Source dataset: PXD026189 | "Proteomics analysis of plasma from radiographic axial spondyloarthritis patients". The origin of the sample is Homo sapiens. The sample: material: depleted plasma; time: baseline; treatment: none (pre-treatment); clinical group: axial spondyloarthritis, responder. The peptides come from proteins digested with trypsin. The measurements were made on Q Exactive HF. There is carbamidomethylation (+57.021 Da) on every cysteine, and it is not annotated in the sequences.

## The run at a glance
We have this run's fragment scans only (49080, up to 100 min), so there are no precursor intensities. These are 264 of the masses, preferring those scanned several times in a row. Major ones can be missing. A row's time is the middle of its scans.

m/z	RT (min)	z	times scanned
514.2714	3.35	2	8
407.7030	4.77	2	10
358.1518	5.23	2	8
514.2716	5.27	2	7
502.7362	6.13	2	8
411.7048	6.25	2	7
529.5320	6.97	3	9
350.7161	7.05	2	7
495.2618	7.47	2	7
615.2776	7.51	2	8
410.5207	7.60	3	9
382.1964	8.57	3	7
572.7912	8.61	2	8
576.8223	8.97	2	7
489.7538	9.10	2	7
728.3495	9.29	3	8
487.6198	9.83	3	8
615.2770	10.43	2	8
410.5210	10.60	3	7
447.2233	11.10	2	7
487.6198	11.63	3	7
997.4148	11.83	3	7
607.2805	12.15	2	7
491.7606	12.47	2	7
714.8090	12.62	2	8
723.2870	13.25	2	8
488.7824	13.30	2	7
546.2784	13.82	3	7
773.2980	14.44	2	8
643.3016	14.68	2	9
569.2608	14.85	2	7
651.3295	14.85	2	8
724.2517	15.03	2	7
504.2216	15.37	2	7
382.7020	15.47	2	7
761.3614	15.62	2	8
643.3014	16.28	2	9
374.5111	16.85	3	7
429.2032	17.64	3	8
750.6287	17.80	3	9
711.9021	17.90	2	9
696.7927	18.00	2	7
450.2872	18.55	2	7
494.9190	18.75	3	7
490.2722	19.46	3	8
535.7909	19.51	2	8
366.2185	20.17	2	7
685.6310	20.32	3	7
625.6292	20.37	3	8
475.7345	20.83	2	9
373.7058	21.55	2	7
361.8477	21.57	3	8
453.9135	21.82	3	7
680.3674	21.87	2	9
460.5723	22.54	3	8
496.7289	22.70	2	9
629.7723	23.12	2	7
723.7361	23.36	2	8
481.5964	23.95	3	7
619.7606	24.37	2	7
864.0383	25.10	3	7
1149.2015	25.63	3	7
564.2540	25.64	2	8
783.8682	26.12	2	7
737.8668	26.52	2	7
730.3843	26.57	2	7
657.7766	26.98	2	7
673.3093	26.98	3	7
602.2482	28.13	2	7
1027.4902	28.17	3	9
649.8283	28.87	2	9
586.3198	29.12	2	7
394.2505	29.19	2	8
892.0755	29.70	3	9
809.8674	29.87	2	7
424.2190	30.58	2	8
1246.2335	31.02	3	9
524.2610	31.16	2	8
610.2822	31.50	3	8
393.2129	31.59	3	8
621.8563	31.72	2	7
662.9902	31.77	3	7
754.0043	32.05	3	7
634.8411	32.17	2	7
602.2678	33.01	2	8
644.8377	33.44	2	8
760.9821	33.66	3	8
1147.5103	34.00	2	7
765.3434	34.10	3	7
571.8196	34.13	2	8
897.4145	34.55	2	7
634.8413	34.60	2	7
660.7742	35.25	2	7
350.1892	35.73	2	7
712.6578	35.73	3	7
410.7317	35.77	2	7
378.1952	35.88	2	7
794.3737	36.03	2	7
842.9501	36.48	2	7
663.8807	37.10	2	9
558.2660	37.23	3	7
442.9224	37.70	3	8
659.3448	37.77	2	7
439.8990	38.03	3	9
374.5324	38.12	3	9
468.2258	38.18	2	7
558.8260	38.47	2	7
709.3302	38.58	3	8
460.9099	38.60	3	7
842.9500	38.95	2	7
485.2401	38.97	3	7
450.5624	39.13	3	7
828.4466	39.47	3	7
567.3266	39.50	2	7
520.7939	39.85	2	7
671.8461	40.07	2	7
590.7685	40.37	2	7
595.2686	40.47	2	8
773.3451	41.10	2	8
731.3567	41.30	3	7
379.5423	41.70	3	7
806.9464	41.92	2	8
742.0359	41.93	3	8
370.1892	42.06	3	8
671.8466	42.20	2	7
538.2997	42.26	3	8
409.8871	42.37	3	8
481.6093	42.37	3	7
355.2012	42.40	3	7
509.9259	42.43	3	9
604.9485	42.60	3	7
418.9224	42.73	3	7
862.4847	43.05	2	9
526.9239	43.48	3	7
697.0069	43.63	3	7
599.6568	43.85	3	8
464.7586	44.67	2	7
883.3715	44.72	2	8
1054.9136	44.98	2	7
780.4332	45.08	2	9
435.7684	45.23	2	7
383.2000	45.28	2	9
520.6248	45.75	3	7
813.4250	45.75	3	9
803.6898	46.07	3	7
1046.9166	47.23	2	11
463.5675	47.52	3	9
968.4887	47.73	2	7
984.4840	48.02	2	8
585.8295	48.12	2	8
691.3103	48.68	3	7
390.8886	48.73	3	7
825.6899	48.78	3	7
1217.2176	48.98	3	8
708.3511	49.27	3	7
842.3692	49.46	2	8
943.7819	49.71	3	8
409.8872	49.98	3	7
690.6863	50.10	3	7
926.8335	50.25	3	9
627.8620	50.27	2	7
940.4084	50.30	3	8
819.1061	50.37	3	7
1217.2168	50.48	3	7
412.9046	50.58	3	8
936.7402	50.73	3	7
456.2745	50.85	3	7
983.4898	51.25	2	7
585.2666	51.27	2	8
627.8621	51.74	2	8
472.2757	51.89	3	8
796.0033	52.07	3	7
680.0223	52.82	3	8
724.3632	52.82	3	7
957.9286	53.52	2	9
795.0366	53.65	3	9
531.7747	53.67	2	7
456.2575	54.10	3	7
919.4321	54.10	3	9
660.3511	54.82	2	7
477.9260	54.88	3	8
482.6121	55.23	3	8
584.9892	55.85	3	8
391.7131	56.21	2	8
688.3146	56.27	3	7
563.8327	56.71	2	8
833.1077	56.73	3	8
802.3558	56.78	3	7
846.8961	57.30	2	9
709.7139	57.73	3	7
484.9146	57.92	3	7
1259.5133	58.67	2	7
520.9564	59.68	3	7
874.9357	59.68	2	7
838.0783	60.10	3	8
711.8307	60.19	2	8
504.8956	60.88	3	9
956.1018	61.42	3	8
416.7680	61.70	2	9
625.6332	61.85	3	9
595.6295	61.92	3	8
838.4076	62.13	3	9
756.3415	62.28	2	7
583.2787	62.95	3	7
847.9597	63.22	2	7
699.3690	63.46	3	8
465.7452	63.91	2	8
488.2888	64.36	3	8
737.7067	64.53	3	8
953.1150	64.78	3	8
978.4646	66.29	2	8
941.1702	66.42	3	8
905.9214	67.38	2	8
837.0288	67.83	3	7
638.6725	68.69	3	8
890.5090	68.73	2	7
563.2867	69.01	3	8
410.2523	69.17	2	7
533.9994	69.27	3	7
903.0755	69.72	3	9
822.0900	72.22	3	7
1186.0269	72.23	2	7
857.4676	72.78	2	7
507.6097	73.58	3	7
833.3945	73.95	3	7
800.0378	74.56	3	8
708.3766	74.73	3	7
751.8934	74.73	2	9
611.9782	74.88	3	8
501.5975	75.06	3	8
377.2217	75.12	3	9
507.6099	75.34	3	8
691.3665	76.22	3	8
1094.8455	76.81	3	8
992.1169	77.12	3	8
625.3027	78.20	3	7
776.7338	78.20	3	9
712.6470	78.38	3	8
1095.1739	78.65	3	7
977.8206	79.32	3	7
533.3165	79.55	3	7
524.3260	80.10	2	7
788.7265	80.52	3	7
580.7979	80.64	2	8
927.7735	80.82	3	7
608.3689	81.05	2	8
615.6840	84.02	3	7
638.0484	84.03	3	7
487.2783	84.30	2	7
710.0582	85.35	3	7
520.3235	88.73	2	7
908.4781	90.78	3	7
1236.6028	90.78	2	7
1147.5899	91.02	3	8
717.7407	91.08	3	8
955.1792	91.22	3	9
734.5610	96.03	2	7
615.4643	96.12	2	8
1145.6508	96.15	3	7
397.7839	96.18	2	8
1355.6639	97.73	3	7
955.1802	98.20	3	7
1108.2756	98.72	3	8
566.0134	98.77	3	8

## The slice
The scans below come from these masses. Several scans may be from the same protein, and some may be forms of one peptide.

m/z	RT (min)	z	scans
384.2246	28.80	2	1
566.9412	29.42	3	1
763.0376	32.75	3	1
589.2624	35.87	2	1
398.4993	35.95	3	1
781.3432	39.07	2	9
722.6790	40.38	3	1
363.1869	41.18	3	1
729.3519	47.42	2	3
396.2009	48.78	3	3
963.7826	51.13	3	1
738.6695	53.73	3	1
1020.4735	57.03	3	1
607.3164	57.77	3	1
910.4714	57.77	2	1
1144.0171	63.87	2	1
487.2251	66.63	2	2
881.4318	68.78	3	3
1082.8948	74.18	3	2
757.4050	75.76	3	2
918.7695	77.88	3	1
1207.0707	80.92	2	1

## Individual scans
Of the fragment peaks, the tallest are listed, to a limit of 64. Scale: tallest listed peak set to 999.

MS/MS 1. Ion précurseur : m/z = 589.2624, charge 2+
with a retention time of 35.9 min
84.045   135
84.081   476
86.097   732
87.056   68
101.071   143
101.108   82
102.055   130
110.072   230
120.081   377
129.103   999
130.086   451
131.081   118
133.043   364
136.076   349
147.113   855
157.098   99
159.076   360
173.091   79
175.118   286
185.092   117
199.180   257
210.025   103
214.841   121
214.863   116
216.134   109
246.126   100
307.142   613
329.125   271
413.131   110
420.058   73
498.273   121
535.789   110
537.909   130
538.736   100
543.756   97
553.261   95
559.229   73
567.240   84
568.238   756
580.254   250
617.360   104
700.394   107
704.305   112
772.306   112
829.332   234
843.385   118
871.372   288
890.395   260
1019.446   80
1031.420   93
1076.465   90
Candidate sequences:
  TGESVEFVCK plus a sodium ion in place of a proton (+21.982 Da), site not determined - 0.90
Source protein: Complement factor H (CFH, P08603)
Identified fragments: 147.113 y1 | 307.142 y2 | 704.305 y5 | 890.395 y7 | 1019.446 y8 | 1076.465 y9 | 538.736 y9^2+ | 159.076 b2 | 772.306 b7 | 871.372 b8 | 1031.420 b9 | 129.103 y1-H2O | 130.086 y1-NH3 | 131.081 a2 | 843.385 a8 | 580.254 precursor-H2O^2+ | 84.045 imm. E-H2O | 84.081 imm. K-NH3 | 101.108 imm. K | 102.055 imm. E | 120.081 imm. F | 133.043 imm. C(cam)

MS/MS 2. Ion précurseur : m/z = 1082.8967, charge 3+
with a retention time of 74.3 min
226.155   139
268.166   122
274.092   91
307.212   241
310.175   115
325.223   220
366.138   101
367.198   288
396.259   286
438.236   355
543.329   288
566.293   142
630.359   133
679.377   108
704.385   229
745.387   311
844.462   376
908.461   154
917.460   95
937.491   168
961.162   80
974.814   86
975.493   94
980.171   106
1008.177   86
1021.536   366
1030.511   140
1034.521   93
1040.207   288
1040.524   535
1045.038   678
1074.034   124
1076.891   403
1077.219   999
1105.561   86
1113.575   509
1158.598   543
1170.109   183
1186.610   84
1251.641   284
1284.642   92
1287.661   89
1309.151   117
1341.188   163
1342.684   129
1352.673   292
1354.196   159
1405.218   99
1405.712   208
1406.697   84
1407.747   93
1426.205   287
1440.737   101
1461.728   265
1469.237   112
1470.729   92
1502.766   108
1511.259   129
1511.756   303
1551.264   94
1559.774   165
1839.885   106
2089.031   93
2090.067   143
Candidate sequences:
  KPVAFSDYIHPVCLPDRETAASLLQAGYK - 0.99
Source protein: Prothrombin (F2, P00734)
Identified fragments: 310.175 y2 | 367.198 y3 | 438.236 y4 | 566.293 y5 | 679.377 y6 | 1251.641 y12 | 1407.747 y13 | 704.385 y13^2+ | 1045.038 y19^2+ | 1170.109 y21^2+ | 1309.151 y23^2+ | 1352.673 y24^2+ | 1426.205 y25^2+ | 1461.728 y26^2+ | 974.814 y26^3+ | 1511.259 y27^2+ | 1559.774 y28^2+ | 226.155 b2 | 325.223 b3 | 396.259 b4 | 543.329 b5 | 630.359 b6 | 745.387 b7 | 908.461 b8 | 1021.536 b9 | 1158.598 b10 | 1839.885 b16 | 1284.642 b23^2+ | 1341.188 b24^2+ | 1405.218 b25^2+ | 1440.737 b26^2+ | 1469.237 b27^2+ | 1551.264 y28-NH3^2+ | 307.212 b3-H2O | 1076.891 precursor-H2O^3+ | 1077.219 precursor-NH3^3+ | 268.166 int(PVA) | 1405.712 b25^2+ isotope | 1511.756 y27^2+ isotope

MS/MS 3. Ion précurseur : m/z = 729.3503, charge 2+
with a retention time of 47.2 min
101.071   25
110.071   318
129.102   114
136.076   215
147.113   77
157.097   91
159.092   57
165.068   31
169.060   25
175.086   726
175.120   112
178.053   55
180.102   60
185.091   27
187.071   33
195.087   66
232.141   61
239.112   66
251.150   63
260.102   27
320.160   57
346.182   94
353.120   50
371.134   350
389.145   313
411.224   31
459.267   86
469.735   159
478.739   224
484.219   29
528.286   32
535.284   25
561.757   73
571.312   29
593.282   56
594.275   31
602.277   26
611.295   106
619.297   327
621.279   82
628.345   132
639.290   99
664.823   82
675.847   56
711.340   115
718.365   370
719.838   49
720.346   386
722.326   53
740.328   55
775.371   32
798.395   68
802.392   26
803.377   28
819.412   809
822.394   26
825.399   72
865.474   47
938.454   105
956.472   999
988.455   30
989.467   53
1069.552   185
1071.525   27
Candidate sequences:
  EGW[Oxidation]IHTVCINGR - 0.90
Source protein: Complement factor H (CFH, P08603)
Identified fragments: 175.120 y1 | 232.141 y2 | 346.182 y3 | 459.267 y4 | 619.297 y5 | 718.365 y6 | 819.412 y7 | 956.472 y8 | 478.739 y8^2+ | 1069.552 y9 | 535.284 y9^2+ | 664.823 y11^2+ | 187.071 b2 | 389.145 b3 | 639.290 b5 | 740.328 b6 | 602.277 y5-NH3 | 802.392 y7-NH3 | 938.454 y8-H2O | 469.735 y8-H2O^2+ | 169.060 b2-H2O | 371.134 b3-H2O | 484.219 b4-H2O | 621.279 b5-H2O | 722.326 b6-H2O | 611.295 a5 | 720.346 precursor-H2O^2+ | 239.112 int(HT) | 251.150 int(IH) | 260.102 int(GW[Oxidation]) | 110.071 imm. H | 159.092 imm. W

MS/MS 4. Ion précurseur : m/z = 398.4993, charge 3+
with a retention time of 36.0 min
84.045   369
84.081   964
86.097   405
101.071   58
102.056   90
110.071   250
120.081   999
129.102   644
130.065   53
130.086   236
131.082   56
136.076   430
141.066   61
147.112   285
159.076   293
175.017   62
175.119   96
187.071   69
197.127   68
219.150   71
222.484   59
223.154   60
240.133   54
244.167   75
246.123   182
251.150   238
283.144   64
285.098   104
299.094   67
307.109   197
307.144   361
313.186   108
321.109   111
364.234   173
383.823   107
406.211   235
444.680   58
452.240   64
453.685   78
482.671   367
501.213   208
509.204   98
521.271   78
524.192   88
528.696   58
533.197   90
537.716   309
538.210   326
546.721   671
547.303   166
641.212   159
Against scan 1, the neutral mass is about 15.97 Da heavier. Recurring here: that scan's b2, y1 and y2. Shifted by that mass, divided by the ion's charge: scan 1's y9^2+ to 546.721.
Candidate sequences:
  TGESVEFVCK + a calcium ion in place of two protons (+37.947 Da) (site open) - 0.90
Source protein: Complement factor H (CFH, P08603)
Identified fragments: 147.112 y1 | 307.144 y2 | 406.211 y3 | 453.685 y7^2+ | 546.721 y9^2+ | 159.076 b2 | 641.212 b6 | 129.102 y1-H2O | 130.086 y1-NH3 | 444.680 y7-H2O^2+ | 509.204 y8-H2O^2+ | 537.716 y9-H2O^2+ | 538.210 y9-NH3^2+ | 141.066 b2-H2O | 131.082 a2 | 84.045 imm. E-H2O | 84.081 imm. K-NH3 | 102.056 imm. E | 120.081 imm. F

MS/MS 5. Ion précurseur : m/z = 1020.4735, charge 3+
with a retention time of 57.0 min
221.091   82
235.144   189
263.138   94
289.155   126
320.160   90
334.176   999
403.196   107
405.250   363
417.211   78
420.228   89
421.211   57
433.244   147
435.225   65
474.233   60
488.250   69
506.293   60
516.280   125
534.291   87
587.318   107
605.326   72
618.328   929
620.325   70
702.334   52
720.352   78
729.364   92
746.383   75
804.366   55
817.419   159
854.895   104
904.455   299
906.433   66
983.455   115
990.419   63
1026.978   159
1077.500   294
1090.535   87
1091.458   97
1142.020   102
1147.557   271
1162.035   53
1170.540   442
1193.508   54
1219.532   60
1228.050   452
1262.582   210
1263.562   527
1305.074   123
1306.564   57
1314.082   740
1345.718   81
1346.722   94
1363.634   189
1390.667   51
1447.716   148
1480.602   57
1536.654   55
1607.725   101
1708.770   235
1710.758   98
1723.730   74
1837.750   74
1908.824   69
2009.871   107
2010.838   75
Candidate sequences:
  LGYVTADGETSGSITCGKDGWSAQPTCIK - 0.99
Source protein: Complement factor H (CFH, P08603)
Identified fragments: 420.228 y3 | 618.328 y5 | 746.383 y6 | 817.419 y7 | 904.455 y8 | 1090.535 y9 | 1147.557 y10 | 1262.582 y11 | 1390.667 y12 | 1447.716 y13 | 1607.725 y14 | 804.366 y14^2+ | 1708.770 y15 | 854.895 y15^2+ | 983.455 y18^2+ | 1026.978 y19^2+ | 1077.500 y20^2+ | 1142.020 y21^2+ | 1170.540 y22^2+ | 1228.050 y23^2+ | 1263.562 y24^2+ | 1314.082 y25^2+ | 1363.634 y26^2+ | 334.176 b3 | 433.244 b4 | 534.291 b5 | 605.326 b6 | 720.352 b7 | 403.196 y3-NH3 | 729.364 y6-NH3 | 1162.035 y22-NH3^2+ | 1219.532 y23-NH3^2+ | 1305.074 y25-H2O^2+ | 516.280 b5-H2O | 587.318 b6-H2O | 702.334 b7-H2O | 405.250 a4 | 506.293 a5 | 221.091 int(GY) | 235.144 int(YV-CO) | 263.138 int(YV) | 320.160 int(GYV) | 421.211 int(GYVT) | 435.225 int(YVTA)

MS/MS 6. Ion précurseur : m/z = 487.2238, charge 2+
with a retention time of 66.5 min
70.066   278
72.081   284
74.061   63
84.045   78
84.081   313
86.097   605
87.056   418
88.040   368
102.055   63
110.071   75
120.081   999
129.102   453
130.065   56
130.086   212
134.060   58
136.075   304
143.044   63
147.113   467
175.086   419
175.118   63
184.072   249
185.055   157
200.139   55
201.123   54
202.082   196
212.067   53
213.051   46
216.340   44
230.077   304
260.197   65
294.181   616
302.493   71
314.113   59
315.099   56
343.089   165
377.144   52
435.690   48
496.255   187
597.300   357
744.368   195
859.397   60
Candidate sequences:
  NDFTW[Oxidation]FK - 0.90
Source protein: Complement factor H (CFH, P08603)
Identified fragments: 147.113 y1 | 294.181 y2 | 496.255 y3 | 597.300 y4 | 744.368 y5 | 859.397 y6 | 230.077 b2 | 377.144 b3 | 129.102 y1-H2O | 130.086 y1-NH3 | 212.067 b2-H2O | 213.051 b2-NH3 | 87.056 a1 | 202.082 a2 | 74.061 imm. T | 84.081 imm. K-NH3 | 88.040 imm. D | 120.081 imm. F

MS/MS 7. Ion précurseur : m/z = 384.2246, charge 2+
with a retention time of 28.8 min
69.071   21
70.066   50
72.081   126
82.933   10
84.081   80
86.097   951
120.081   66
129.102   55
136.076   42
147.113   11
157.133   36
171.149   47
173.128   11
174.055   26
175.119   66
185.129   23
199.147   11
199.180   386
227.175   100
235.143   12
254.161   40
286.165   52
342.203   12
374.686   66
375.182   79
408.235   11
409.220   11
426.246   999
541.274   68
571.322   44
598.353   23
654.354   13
Candidate sequences:
  ILDPRGP - 0.85
Source protein: Pigment epithelium-derived factor (SERPINF1, P36955)
Identified fragments: 426.246 y4 | 541.274 y5 | 654.354 y6 | 227.175 b2 | 342.203 b3 | 408.235 y4-H2O | 409.220 y4-NH3 | 199.180 a2 | 254.161 int(PR) | 70.066 imm. P | 86.097 imm. L/I

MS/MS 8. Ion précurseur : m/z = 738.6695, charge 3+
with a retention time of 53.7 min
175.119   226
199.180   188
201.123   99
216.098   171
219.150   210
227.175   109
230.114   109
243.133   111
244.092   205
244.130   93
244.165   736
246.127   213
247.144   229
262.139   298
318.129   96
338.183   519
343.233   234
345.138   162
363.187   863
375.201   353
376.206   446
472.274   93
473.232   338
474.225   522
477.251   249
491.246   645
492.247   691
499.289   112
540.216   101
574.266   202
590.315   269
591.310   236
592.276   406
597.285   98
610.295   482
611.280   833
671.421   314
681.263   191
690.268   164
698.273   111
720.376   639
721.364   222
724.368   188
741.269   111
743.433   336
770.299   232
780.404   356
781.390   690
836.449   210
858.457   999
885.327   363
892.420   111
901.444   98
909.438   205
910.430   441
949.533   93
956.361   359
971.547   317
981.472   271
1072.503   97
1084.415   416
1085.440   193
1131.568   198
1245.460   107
Candidate sequences:
  DKLAACLEGNCAEGLGTN[Deamidated]YR at M+1 - 0.85
Source protein: Prothrombin (F2, P00734)
Identified fragments: 175.119 y1 | 338.183 y2 | 611.280 y5 | 724.368 y6 | 781.390 y7 | 910.430 y8 | 981.472 y9 | 244.130 b2 | 499.289 b5 | 901.444 b8 | 1072.503 b10 | 892.420 y8-H2O

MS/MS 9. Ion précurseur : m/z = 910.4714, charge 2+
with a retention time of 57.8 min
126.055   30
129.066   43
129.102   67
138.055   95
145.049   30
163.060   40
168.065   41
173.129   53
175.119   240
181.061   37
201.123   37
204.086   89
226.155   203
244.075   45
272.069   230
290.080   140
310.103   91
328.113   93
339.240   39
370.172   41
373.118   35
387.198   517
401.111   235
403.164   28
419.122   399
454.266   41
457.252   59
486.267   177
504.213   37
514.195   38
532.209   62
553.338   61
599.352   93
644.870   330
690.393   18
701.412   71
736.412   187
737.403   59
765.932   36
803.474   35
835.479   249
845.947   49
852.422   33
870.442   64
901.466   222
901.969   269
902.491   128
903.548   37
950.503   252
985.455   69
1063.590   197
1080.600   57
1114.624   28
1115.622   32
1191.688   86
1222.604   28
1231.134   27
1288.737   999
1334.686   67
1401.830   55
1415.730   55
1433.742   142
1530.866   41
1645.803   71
Candidate sequences:
  ECELPKIDVHLVPDR - 0.99
Source protein: Complement factor H (CFH, P08603)
Identified fragments: 175.119 y1 | 387.198 y3 | 486.267 y4 | 599.352 y5 | 736.412 y6 | 835.479 y7 | 950.503 y8 | 1063.590 y9 | 1191.688 y10 | 1288.737 y11 | 644.870 y11^2+ | 1401.830 y12 | 701.412 y12^2+ | 1530.866 y13 | 765.932 y13^2+ | 845.947 y14^2+ | 290.080 b2 | 419.122 b3 | 532.209 b4 | 870.442 b7 | 985.455 b8 | 1334.686 b11 | 1433.742 b12 | 1645.803 b14 | 370.172 y3-NH3 | 272.069 b2-H2O | 401.111 b3-H2O | 514.195 b4-H2O | 852.422 b7-H2O | 1415.730 b12-H2O | 504.213 a4 | 901.466 precursor-H2O^2+ | 901.969 precursor-NH3^2+ | 226.155 int(PK) | 339.240 int(LPK) | 403.164 int(CEL) | 454.266 int(PKID) | 553.338 int(PKIDV) | 690.393 int(PKIDVH)

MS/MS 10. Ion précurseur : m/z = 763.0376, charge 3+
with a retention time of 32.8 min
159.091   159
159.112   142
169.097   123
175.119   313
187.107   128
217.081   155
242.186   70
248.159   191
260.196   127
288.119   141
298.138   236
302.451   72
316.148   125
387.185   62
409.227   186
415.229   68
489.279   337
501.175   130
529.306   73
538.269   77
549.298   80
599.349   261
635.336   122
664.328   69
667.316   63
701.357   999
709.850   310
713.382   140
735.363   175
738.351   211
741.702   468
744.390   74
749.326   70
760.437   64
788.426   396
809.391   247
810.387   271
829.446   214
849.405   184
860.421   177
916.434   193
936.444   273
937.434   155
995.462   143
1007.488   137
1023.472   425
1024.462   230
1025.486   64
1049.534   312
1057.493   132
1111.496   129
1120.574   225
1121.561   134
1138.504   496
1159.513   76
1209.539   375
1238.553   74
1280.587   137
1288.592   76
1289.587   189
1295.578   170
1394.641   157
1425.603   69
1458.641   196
Candidate sequences:
  IRITDNM[Oxidation]FCAGYKPDEGKR - 0.99
Source protein: Prothrombin (F2, P00734)
Identified fragments: 175.119 y1 | 489.279 y4 | 701.357 y6 | 829.446 y7 | 415.229 y7^2+ | 1049.534 y9 | 1120.574 y10 | 1280.587 y11 | 599.349 b5 | 713.382 b6 | 860.421 b7 | 1007.488 b8 | 1238.553 b10 | 1295.578 b11 | 1458.641 b12 | 1394.641 b12-CH4SO | 741.702 precursor-CH4SO^3+

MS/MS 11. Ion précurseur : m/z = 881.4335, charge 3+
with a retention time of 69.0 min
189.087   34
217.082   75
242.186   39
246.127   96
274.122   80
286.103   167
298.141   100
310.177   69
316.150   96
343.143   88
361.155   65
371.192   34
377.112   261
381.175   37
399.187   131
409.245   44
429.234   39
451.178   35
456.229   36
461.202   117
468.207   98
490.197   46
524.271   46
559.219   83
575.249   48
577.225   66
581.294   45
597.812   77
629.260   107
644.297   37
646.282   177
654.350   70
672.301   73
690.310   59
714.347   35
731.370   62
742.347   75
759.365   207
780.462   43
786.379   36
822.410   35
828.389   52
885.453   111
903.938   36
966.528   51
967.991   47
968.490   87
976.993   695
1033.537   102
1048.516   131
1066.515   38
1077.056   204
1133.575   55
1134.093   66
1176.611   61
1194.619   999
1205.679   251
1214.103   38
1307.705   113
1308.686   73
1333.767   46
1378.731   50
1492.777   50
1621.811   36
Candidate sequences:
  TDCLSLPSFENAIPMGEKKDVYK - 0.99
Source protein: Complement factor H (CFH, P08603)
Identified fragments: 310.177 y2 | 409.245 y3 | 524.271 y4 | 780.462 y6 | 966.528 y8 | 1194.619 y10 | 597.812 y10^2+ | 1307.705 y11 | 654.350 y11^2+ | 1378.731 y12 | 1492.777 y13 | 1621.811 y14 | 976.993 y17^2+ | 1033.537 y18^2+ | 1077.056 y19^2+ | 217.082 b2 | 377.112 b3 | 490.197 b4 | 577.225 b5 | 690.310 b6 | 1176.611 y10-H2O | 967.991 y17-H2O^2+ | 968.490 y17-NH3^2+ | 559.219 b5-H2O | 672.301 b6-H2O | 189.087 a2 | 246.127 int(CL-CO) | 274.122 int(CL) | 343.143 int(CLS-H2O) | 361.155 int(CLS) | 461.202 int(PSFE) | 575.249 int(PSFEN) | 646.282 int(PSFENA)

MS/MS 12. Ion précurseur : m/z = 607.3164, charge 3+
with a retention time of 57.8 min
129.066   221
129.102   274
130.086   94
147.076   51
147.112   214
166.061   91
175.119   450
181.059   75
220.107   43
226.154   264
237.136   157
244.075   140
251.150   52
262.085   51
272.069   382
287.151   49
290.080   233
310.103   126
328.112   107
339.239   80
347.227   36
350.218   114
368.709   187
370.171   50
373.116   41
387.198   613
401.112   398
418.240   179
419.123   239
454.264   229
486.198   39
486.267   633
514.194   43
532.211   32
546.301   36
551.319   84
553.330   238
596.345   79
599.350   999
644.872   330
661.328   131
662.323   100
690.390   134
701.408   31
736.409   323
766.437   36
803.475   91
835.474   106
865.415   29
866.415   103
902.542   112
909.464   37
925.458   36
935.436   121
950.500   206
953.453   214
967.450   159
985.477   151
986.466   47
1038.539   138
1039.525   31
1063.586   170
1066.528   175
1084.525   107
Same neutral mass as scan 9, at another charge and at about the same time. The peaks in common include that scan's y4, y5, y6, y7, y8, y9, y11^2+ and y12^2+.
Candidate sequences:
  ECELPKIDVHLVPDR - 0.99
Source protein: Complement factor H (CFH, P08603)
Identified fragments: 175.119 y1 | 387.198 y3 | 486.267 y4 | 599.350 y5 | 736.409 y6 | 368.709 y6^2+ | 835.474 y7 | 418.240 y7^2+ | 950.500 y8 | 1063.586 y9 | 596.345 y10^2+ | 644.872 y11^2+ | 701.408 y12^2+ | 290.080 b2 | 419.123 b3 | 532.211 b4 | 985.477 b8 | 1084.525 b9 | 370.171 y3-NH3 | 272.069 b2-H2O | 401.112 b3-H2O | 514.194 b4-H2O | 967.450 b8-H2O | 1066.528 b9-H2O | 262.085 a2 | 226.154 int(PK) | 237.136 int(VH) | 251.150 int(HL) | 339.239 int(LPK) | 350.218 int(VHL) | 454.264 int(PKID) | 553.330 int(PKIDV) | 690.390 int(PKIDVH)

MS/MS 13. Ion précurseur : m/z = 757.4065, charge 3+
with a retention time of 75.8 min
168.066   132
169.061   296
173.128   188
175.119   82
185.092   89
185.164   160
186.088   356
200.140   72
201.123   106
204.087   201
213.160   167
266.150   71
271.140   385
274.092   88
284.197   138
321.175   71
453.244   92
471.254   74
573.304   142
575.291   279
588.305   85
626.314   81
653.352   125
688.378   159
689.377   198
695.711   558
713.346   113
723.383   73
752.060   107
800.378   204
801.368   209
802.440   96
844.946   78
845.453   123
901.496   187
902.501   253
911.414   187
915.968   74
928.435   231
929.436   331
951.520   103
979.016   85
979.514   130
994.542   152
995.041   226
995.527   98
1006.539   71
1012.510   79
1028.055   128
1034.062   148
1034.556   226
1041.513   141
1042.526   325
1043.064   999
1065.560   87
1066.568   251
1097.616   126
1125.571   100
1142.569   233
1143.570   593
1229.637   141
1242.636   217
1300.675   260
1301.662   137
Candidate sequences:
  GQPSVLQVVNLPIVERPVCK with a calcium ion in place of two protons (+37.947 Da); the site is not settled - 0.35
Source protein: Prothrombin (F2, P00734), if the peptide is right
Identified fragments: 844.946 y14^2+ | 901.496 y15^2+ | 994.542 y17^2+ | 1043.064 y18^2+ | 695.711 y18^3+ | 186.088 b2 | 1034.062 y18-H2O^2+ | 1034.556 y18-NH3^2+ | 169.061 b2-NH3 | 845.453 y14^2+ isotope | 995.041 y17^2+ isotope

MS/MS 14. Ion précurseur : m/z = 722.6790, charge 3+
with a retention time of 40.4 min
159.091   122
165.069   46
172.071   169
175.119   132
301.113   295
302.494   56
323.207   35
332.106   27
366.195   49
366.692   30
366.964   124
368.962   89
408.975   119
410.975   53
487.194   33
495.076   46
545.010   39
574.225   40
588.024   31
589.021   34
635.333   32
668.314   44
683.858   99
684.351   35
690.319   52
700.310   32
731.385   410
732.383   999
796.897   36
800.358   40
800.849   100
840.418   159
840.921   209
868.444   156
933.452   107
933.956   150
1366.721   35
Candidate sequences:
  NGQ[Deamidated]WSEPPKCLHPCVISR - 0.60
  N[Deamidated]GQWSEPPKCLHPCVISR - 0.35
The peaks do not settle the modification site.
Source protein: Complement factor H (CFH, P08603) (or a close relative)
Identified fragments for the leading candidate: 175.119 y1 | 731.385 y6 | 366.195 y6^2+ | 868.444 y7 | 635.333 y10^2+ | 1366.721 y11 | 683.858 y11^2+ | 732.383 y12^2+ | 796.897 y13^2+ | 840.418 y14^2+ | 933.452 y15^2+ | 172.071 b2 | 301.113 b3 | 487.194 b4 | 574.225 b5 | 323.207 int(PPK) | 159.091 imm. W | 840.921 y14^2+ isotope | 933.956 y15^2+ isotope

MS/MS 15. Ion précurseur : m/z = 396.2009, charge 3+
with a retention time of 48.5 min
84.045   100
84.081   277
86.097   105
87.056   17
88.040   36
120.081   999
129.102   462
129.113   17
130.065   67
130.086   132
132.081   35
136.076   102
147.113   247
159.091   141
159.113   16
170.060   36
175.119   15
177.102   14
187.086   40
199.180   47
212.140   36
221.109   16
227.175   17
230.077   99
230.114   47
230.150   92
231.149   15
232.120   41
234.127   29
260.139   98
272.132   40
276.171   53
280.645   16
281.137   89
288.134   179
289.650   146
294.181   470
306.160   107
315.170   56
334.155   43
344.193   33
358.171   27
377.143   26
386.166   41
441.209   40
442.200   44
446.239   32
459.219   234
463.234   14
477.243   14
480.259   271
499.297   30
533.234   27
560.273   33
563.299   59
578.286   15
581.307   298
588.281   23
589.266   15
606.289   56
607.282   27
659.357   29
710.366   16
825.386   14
Candidate sequences:
  TKNDFTWFK - 0.99
Source protein: Complement factor H (CFH, P08603)
Identified fragments: 147.113 y1 | 294.181 y2 | 480.259 y3 | 581.307 y4 | 230.150 b2 | 344.193 b3 | 459.219 b4 | 230.114 b4^2+ | 606.289 b5 | 129.102 y1-H2O | 130.086 y1-NH3 | 276.171 y2-H2O | 463.234 y3-NH3 | 232.120 y3-NH3^2+ | 563.299 y4-H2O | 710.366 y5-H2O | 825.386 y6-H2O | 212.140 b2-H2O | 441.209 b4-H2O | 221.109 b4-H2O^2+ | 588.281 b5-H2O | 589.266 b5-NH3 | 230.077 int(ND) | 260.139 int(TW-CO) | 288.134 int(TW) | 306.160 int(WF-CO) | 334.155 int(WF) | 358.171 int(KND) | 377.143 int(NDF) | 84.081 imm. K-NH3 | 87.056 imm. N | 88.040 imm. D | 120.081 imm. F | 159.091 imm. W

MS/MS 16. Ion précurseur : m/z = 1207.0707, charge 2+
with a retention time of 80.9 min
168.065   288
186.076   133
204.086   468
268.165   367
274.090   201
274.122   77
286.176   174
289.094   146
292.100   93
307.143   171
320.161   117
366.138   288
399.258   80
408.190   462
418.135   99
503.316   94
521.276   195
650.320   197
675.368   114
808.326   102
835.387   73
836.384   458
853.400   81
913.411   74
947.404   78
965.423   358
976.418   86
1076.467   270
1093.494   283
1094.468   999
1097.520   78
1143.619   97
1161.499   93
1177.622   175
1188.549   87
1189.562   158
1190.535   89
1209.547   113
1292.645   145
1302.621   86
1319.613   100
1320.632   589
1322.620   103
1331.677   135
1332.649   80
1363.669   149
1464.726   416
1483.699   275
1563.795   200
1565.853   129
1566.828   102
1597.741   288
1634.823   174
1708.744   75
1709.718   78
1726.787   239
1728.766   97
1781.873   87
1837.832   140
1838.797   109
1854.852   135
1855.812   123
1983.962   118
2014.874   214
Candidate sequences:
  VSVLCQENYLIQ[Deamidated]EGEEITCK - 0.99
Source protein: Complement factor H (CFH, P08603)
Identified fragments: 307.143 y2 | 408.190 y3 | 521.276 y4 | 650.320 y5 | 836.384 y7 | 965.423 y8 | 1094.468 y9 | 1320.632 y11 | 1483.699 y12 | 1597.741 y13 | 1726.787 y14 | 1854.852 y15 | 2014.874 y16 | 286.176 b3 | 399.258 b4 | 1093.494 b9 | 947.404 y8-H2O | 1190.535 y10-NH3 | 1837.832 y15-NH3 | 268.165 b3-H2O | 913.411 b8-NH3 | 1076.467 b9-NH3 | 1189.562 b10-NH3 | 1302.621 b11-NH3 | 274.122 int(LC) | 289.094 int(CQ)

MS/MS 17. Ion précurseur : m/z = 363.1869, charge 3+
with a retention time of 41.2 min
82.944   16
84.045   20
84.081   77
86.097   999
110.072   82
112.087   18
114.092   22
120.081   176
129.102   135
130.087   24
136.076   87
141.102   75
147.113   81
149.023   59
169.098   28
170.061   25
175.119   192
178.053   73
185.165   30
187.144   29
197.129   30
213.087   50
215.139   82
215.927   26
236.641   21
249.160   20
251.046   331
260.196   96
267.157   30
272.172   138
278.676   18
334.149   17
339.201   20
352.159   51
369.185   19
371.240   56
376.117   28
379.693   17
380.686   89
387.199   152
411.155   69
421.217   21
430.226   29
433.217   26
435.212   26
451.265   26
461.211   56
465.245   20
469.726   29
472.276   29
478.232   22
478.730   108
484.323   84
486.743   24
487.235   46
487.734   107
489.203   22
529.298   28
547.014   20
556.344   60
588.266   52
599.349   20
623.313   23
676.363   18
Candidate sequences:
  IDVHLVPDR, carrying an aluminium ion in place of three protons (+23.958 Da) at an undetermined site - 0.90
Source protein: Complement factor H (CFH, P08603)
Identified fragments: 175.119 y1 | 411.155 y3 | 623.313 y5 | 380.686 y6^2+ | 430.226 y7^2+ | 487.734 y8^2+ | 465.245 b4 | 339.201 b6^2+ | 421.217 y7-H2O^2+ | 478.730 y8-H2O^2+ | 352.159 int(DVH) | 86.097 imm. L/I | 110.072 imm. H | 112.087 imm. R-NH3

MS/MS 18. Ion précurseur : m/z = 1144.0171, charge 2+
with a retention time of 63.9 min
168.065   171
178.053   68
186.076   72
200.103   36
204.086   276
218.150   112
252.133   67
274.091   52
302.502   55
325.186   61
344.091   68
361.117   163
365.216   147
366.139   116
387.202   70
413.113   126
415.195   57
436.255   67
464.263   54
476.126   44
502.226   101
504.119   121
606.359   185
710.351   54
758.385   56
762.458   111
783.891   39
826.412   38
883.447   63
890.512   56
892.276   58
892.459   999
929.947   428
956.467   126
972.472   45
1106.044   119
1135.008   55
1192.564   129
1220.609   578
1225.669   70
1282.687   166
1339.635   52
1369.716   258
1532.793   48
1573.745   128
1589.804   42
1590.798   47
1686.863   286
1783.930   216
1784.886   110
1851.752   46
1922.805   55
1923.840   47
Candidate sequences: unknown

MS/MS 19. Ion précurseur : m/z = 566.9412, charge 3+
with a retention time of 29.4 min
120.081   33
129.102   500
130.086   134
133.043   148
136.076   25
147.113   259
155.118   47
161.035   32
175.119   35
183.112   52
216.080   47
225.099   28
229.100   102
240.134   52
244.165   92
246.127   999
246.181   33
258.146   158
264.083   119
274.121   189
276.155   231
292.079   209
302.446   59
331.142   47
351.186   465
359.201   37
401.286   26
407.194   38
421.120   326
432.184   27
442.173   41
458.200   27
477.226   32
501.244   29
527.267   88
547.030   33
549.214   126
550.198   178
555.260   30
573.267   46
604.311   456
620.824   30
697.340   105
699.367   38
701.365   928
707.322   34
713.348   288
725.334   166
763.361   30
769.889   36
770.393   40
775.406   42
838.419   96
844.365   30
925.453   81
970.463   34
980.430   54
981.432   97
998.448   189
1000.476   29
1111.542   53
Candidate sequences:
  CLGEKWSHPPSCIK - 0.99
Source protein: Complement factor H (CFH, P08603)
Identified fragments: 147.113 y1 | 604.311 y5 | 701.365 y6 | 351.186 y6^2+ | 838.419 y7 | 925.453 y8 | 1111.542 y9 | 713.348 y12^2+ | 769.889 y13^2+ | 274.121 b2 | 331.142 b3 | 998.448 b8 | 129.102 y1-H2O | 130.086 y1-NH3 | 442.173 b4-H2O | 844.365 b7-NH3 | 980.430 b8-H2O | 981.432 b8-NH3 | 133.043 a1 | 246.127 a2 | 225.099 int(SH) | 240.134 int(EK-H2O) | 258.146 int(EK) | 501.244 int(GEKW) | 555.260 int(PPSCI) | 770.393 y13^2+ isotope

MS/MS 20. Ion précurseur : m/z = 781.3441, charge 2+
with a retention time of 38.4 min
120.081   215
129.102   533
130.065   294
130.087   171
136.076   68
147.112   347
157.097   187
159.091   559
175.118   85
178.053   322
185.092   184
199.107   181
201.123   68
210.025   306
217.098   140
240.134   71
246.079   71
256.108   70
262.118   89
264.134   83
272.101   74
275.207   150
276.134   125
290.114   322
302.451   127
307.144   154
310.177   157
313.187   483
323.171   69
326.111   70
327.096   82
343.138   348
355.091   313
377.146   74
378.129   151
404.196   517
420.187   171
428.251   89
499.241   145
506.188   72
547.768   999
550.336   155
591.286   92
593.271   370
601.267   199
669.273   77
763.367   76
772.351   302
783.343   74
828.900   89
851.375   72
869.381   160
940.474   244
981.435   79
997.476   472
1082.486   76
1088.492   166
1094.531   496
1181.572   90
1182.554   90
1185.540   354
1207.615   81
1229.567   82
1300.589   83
Candidate sequences:
  W[Oxidation]SSPPQCEGLPCK - 0.75
Source protein: Complement factor H (CFH, P08603), if the peptide is right
Identified fragments: 147.112 y1 | 307.144 y2 | 404.196 y3 | 1088.492 y9 | 1185.540 y10 | 593.271 y10^2+ | 290.114 b2 | 377.146 b3 | 129.102 y1-H2O | 130.087 y1-NH3 | 272.101 b2-H2O | 262.118 a2 | 323.171 int(PPQ) | 159.091 imm. W

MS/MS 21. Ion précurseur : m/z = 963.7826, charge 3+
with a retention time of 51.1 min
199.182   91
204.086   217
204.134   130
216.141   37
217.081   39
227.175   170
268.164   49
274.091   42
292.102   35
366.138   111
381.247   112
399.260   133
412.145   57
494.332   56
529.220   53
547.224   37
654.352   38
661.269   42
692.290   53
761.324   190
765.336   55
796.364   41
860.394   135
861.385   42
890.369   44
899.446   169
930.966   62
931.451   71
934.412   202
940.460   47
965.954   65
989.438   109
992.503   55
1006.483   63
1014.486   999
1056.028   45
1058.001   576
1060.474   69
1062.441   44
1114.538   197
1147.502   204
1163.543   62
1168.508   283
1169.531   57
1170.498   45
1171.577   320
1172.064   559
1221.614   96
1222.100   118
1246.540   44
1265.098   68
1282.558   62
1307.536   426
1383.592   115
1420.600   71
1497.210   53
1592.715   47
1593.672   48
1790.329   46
Candidate sequences:
  SEGSSVN[Deamidated]LSPPLEQCVPDRGQQYQGR - 0.80
  SEGSSVNLSPPLEQCVPDRGQQYQGR at M+1 - 0.10
The extra dalton could be deamidation or an isotope peak.
Source protein: Prothrombin (F2, P00734)
Identified fragments for the leading candidate: 992.503 y8 | 796.364 y13^2+ | 965.954 y16^2+ | 1014.486 y17^2+ | 1058.001 y18^2+ | 1114.538 y19^2+ | 1172.064 y20^2+ | 1221.614 y21^2+ | 1265.098 y22^2+ | 217.081 b2 | 1163.543 y20-NH3^2+ | 529.220 b6-H2O

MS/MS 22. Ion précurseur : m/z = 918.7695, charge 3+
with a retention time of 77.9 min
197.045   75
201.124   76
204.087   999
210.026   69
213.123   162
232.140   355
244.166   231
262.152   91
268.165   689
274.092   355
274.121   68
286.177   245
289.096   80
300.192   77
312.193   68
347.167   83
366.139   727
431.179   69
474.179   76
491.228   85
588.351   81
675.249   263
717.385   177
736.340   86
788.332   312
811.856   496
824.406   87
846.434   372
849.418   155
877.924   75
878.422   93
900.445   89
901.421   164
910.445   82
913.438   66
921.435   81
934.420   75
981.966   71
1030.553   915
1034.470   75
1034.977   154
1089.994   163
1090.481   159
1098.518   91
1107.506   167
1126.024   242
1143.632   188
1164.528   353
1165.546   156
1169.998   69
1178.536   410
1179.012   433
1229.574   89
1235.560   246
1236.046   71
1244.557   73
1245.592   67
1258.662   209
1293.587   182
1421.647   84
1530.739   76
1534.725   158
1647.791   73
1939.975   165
Candidate sequences:
  VSVLCQE[Methyl]NYLIQEGEEITCKDGR - 0.85
Source protein: Complement factor H (CFH, P08603)
Identified fragments: 232.140 y2 | 347.167 y3 | 736.340 y6 | 849.418 y7 | 1164.528 y10 | 1293.587 y11 | 1421.647 y12 | 1534.725 y13 | 824.406 y14^2+ | 1034.470 y17^2+ | 1098.518 y18^2+ | 1178.536 y19^2+ | 286.177 b3 | 1107.506 b9 | 1647.791 b14 | 1089.994 y18-NH3^2+ | 1169.998 y19-NH3^2+ | 268.165 b3-H2O | 1090.481 b9-NH3 | 300.192 int(SVL) | 1034.977 y17^2+ isotope

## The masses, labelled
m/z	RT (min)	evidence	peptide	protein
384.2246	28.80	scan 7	ILDPRGP	SERPINF1
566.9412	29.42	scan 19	CLGEKWSHPPSCIK	CFH
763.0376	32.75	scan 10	IRITDNM[Oxidation]FCAGYKPDEGKR	F2
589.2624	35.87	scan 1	TGESVEFVCK with a sodium ion in place of a proton (+21.982 Da) (unlocalised)	CFH
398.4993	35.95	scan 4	TGESVEFVCK plus a calcium ion in place of two protons (+37.947 Da), site not determined	CFH
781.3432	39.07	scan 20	W[Oxidation]SSPPQCEGLPCK (uncertain)	CFH, if the peptide is right
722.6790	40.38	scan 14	NGQ[Deamidated]WSEPPKCLHPCVISR (site uncertain)	CFH (or a close relative)
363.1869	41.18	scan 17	IDVHLVPDR and an aluminium ion in place of three protons (+23.958 Da), position not fixed by the fragments	CFH
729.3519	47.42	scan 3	EGW[Oxidation]IHTVCINGR	CFH
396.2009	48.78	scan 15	TKNDFTWFK	CFH
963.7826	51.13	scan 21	SEGSSVN[Deamidated]LSPPLEQCVPDRGQQYQGR (uncertain)	F2
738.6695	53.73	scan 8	DKLAACLEGNCAEGLGTN[Deamidated]YR at M+1	F2
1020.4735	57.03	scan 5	LGYVTADGETSGSITCGKDGWSAQPTCIK	CFH
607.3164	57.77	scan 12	ECELPKIDVHLVPDR	CFH
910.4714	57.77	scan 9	ECELPKIDVHLVPDR	CFH
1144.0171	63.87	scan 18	unlabelled	-
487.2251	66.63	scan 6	NDFTW[Oxidation]FK	CFH
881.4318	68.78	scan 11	TDCLSLPSFENAIPMGEKKDVYK	CFH
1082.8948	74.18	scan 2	KPVAFSDYIHPVCLPDRETAASLLQAGYK	F2
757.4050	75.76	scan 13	GQPSVLQVVNLPIVERPVCK and a calcium ion in place of two protons (+37.947 Da), position not fixed by the fragments (only a guess)	F2, if the peptide is right
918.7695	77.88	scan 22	VSVLCQE[Methyl]NYLIQEGEEITCKDGR	CFH
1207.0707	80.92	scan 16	VSVLCQENYLIQ[Deamidated]EGEEITCK	CFH

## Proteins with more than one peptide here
- Scans 1, 3, 4, 5, 6, 9, 11, 12, 14, 15, 16, 17, 19 and 22: 12 peptides of Complement factor H (CFH, P08603). These scans cover residues 479-507, 519-527, 568-582, 785-796, 835-857, 973-1009, 1154-1171 and 1193-1202 of its 1231 residues. 1 of the peptides could also come from a close relative. Scan 20 may belong here too.
- Scans 2, 8, 10 and 21: 4 peptides of Prothrombin (F2, P00734). These scans cover residues 98-117, 199-224, 470-498 and 542-560 of its 622 residues. Scan 13 may belong here too.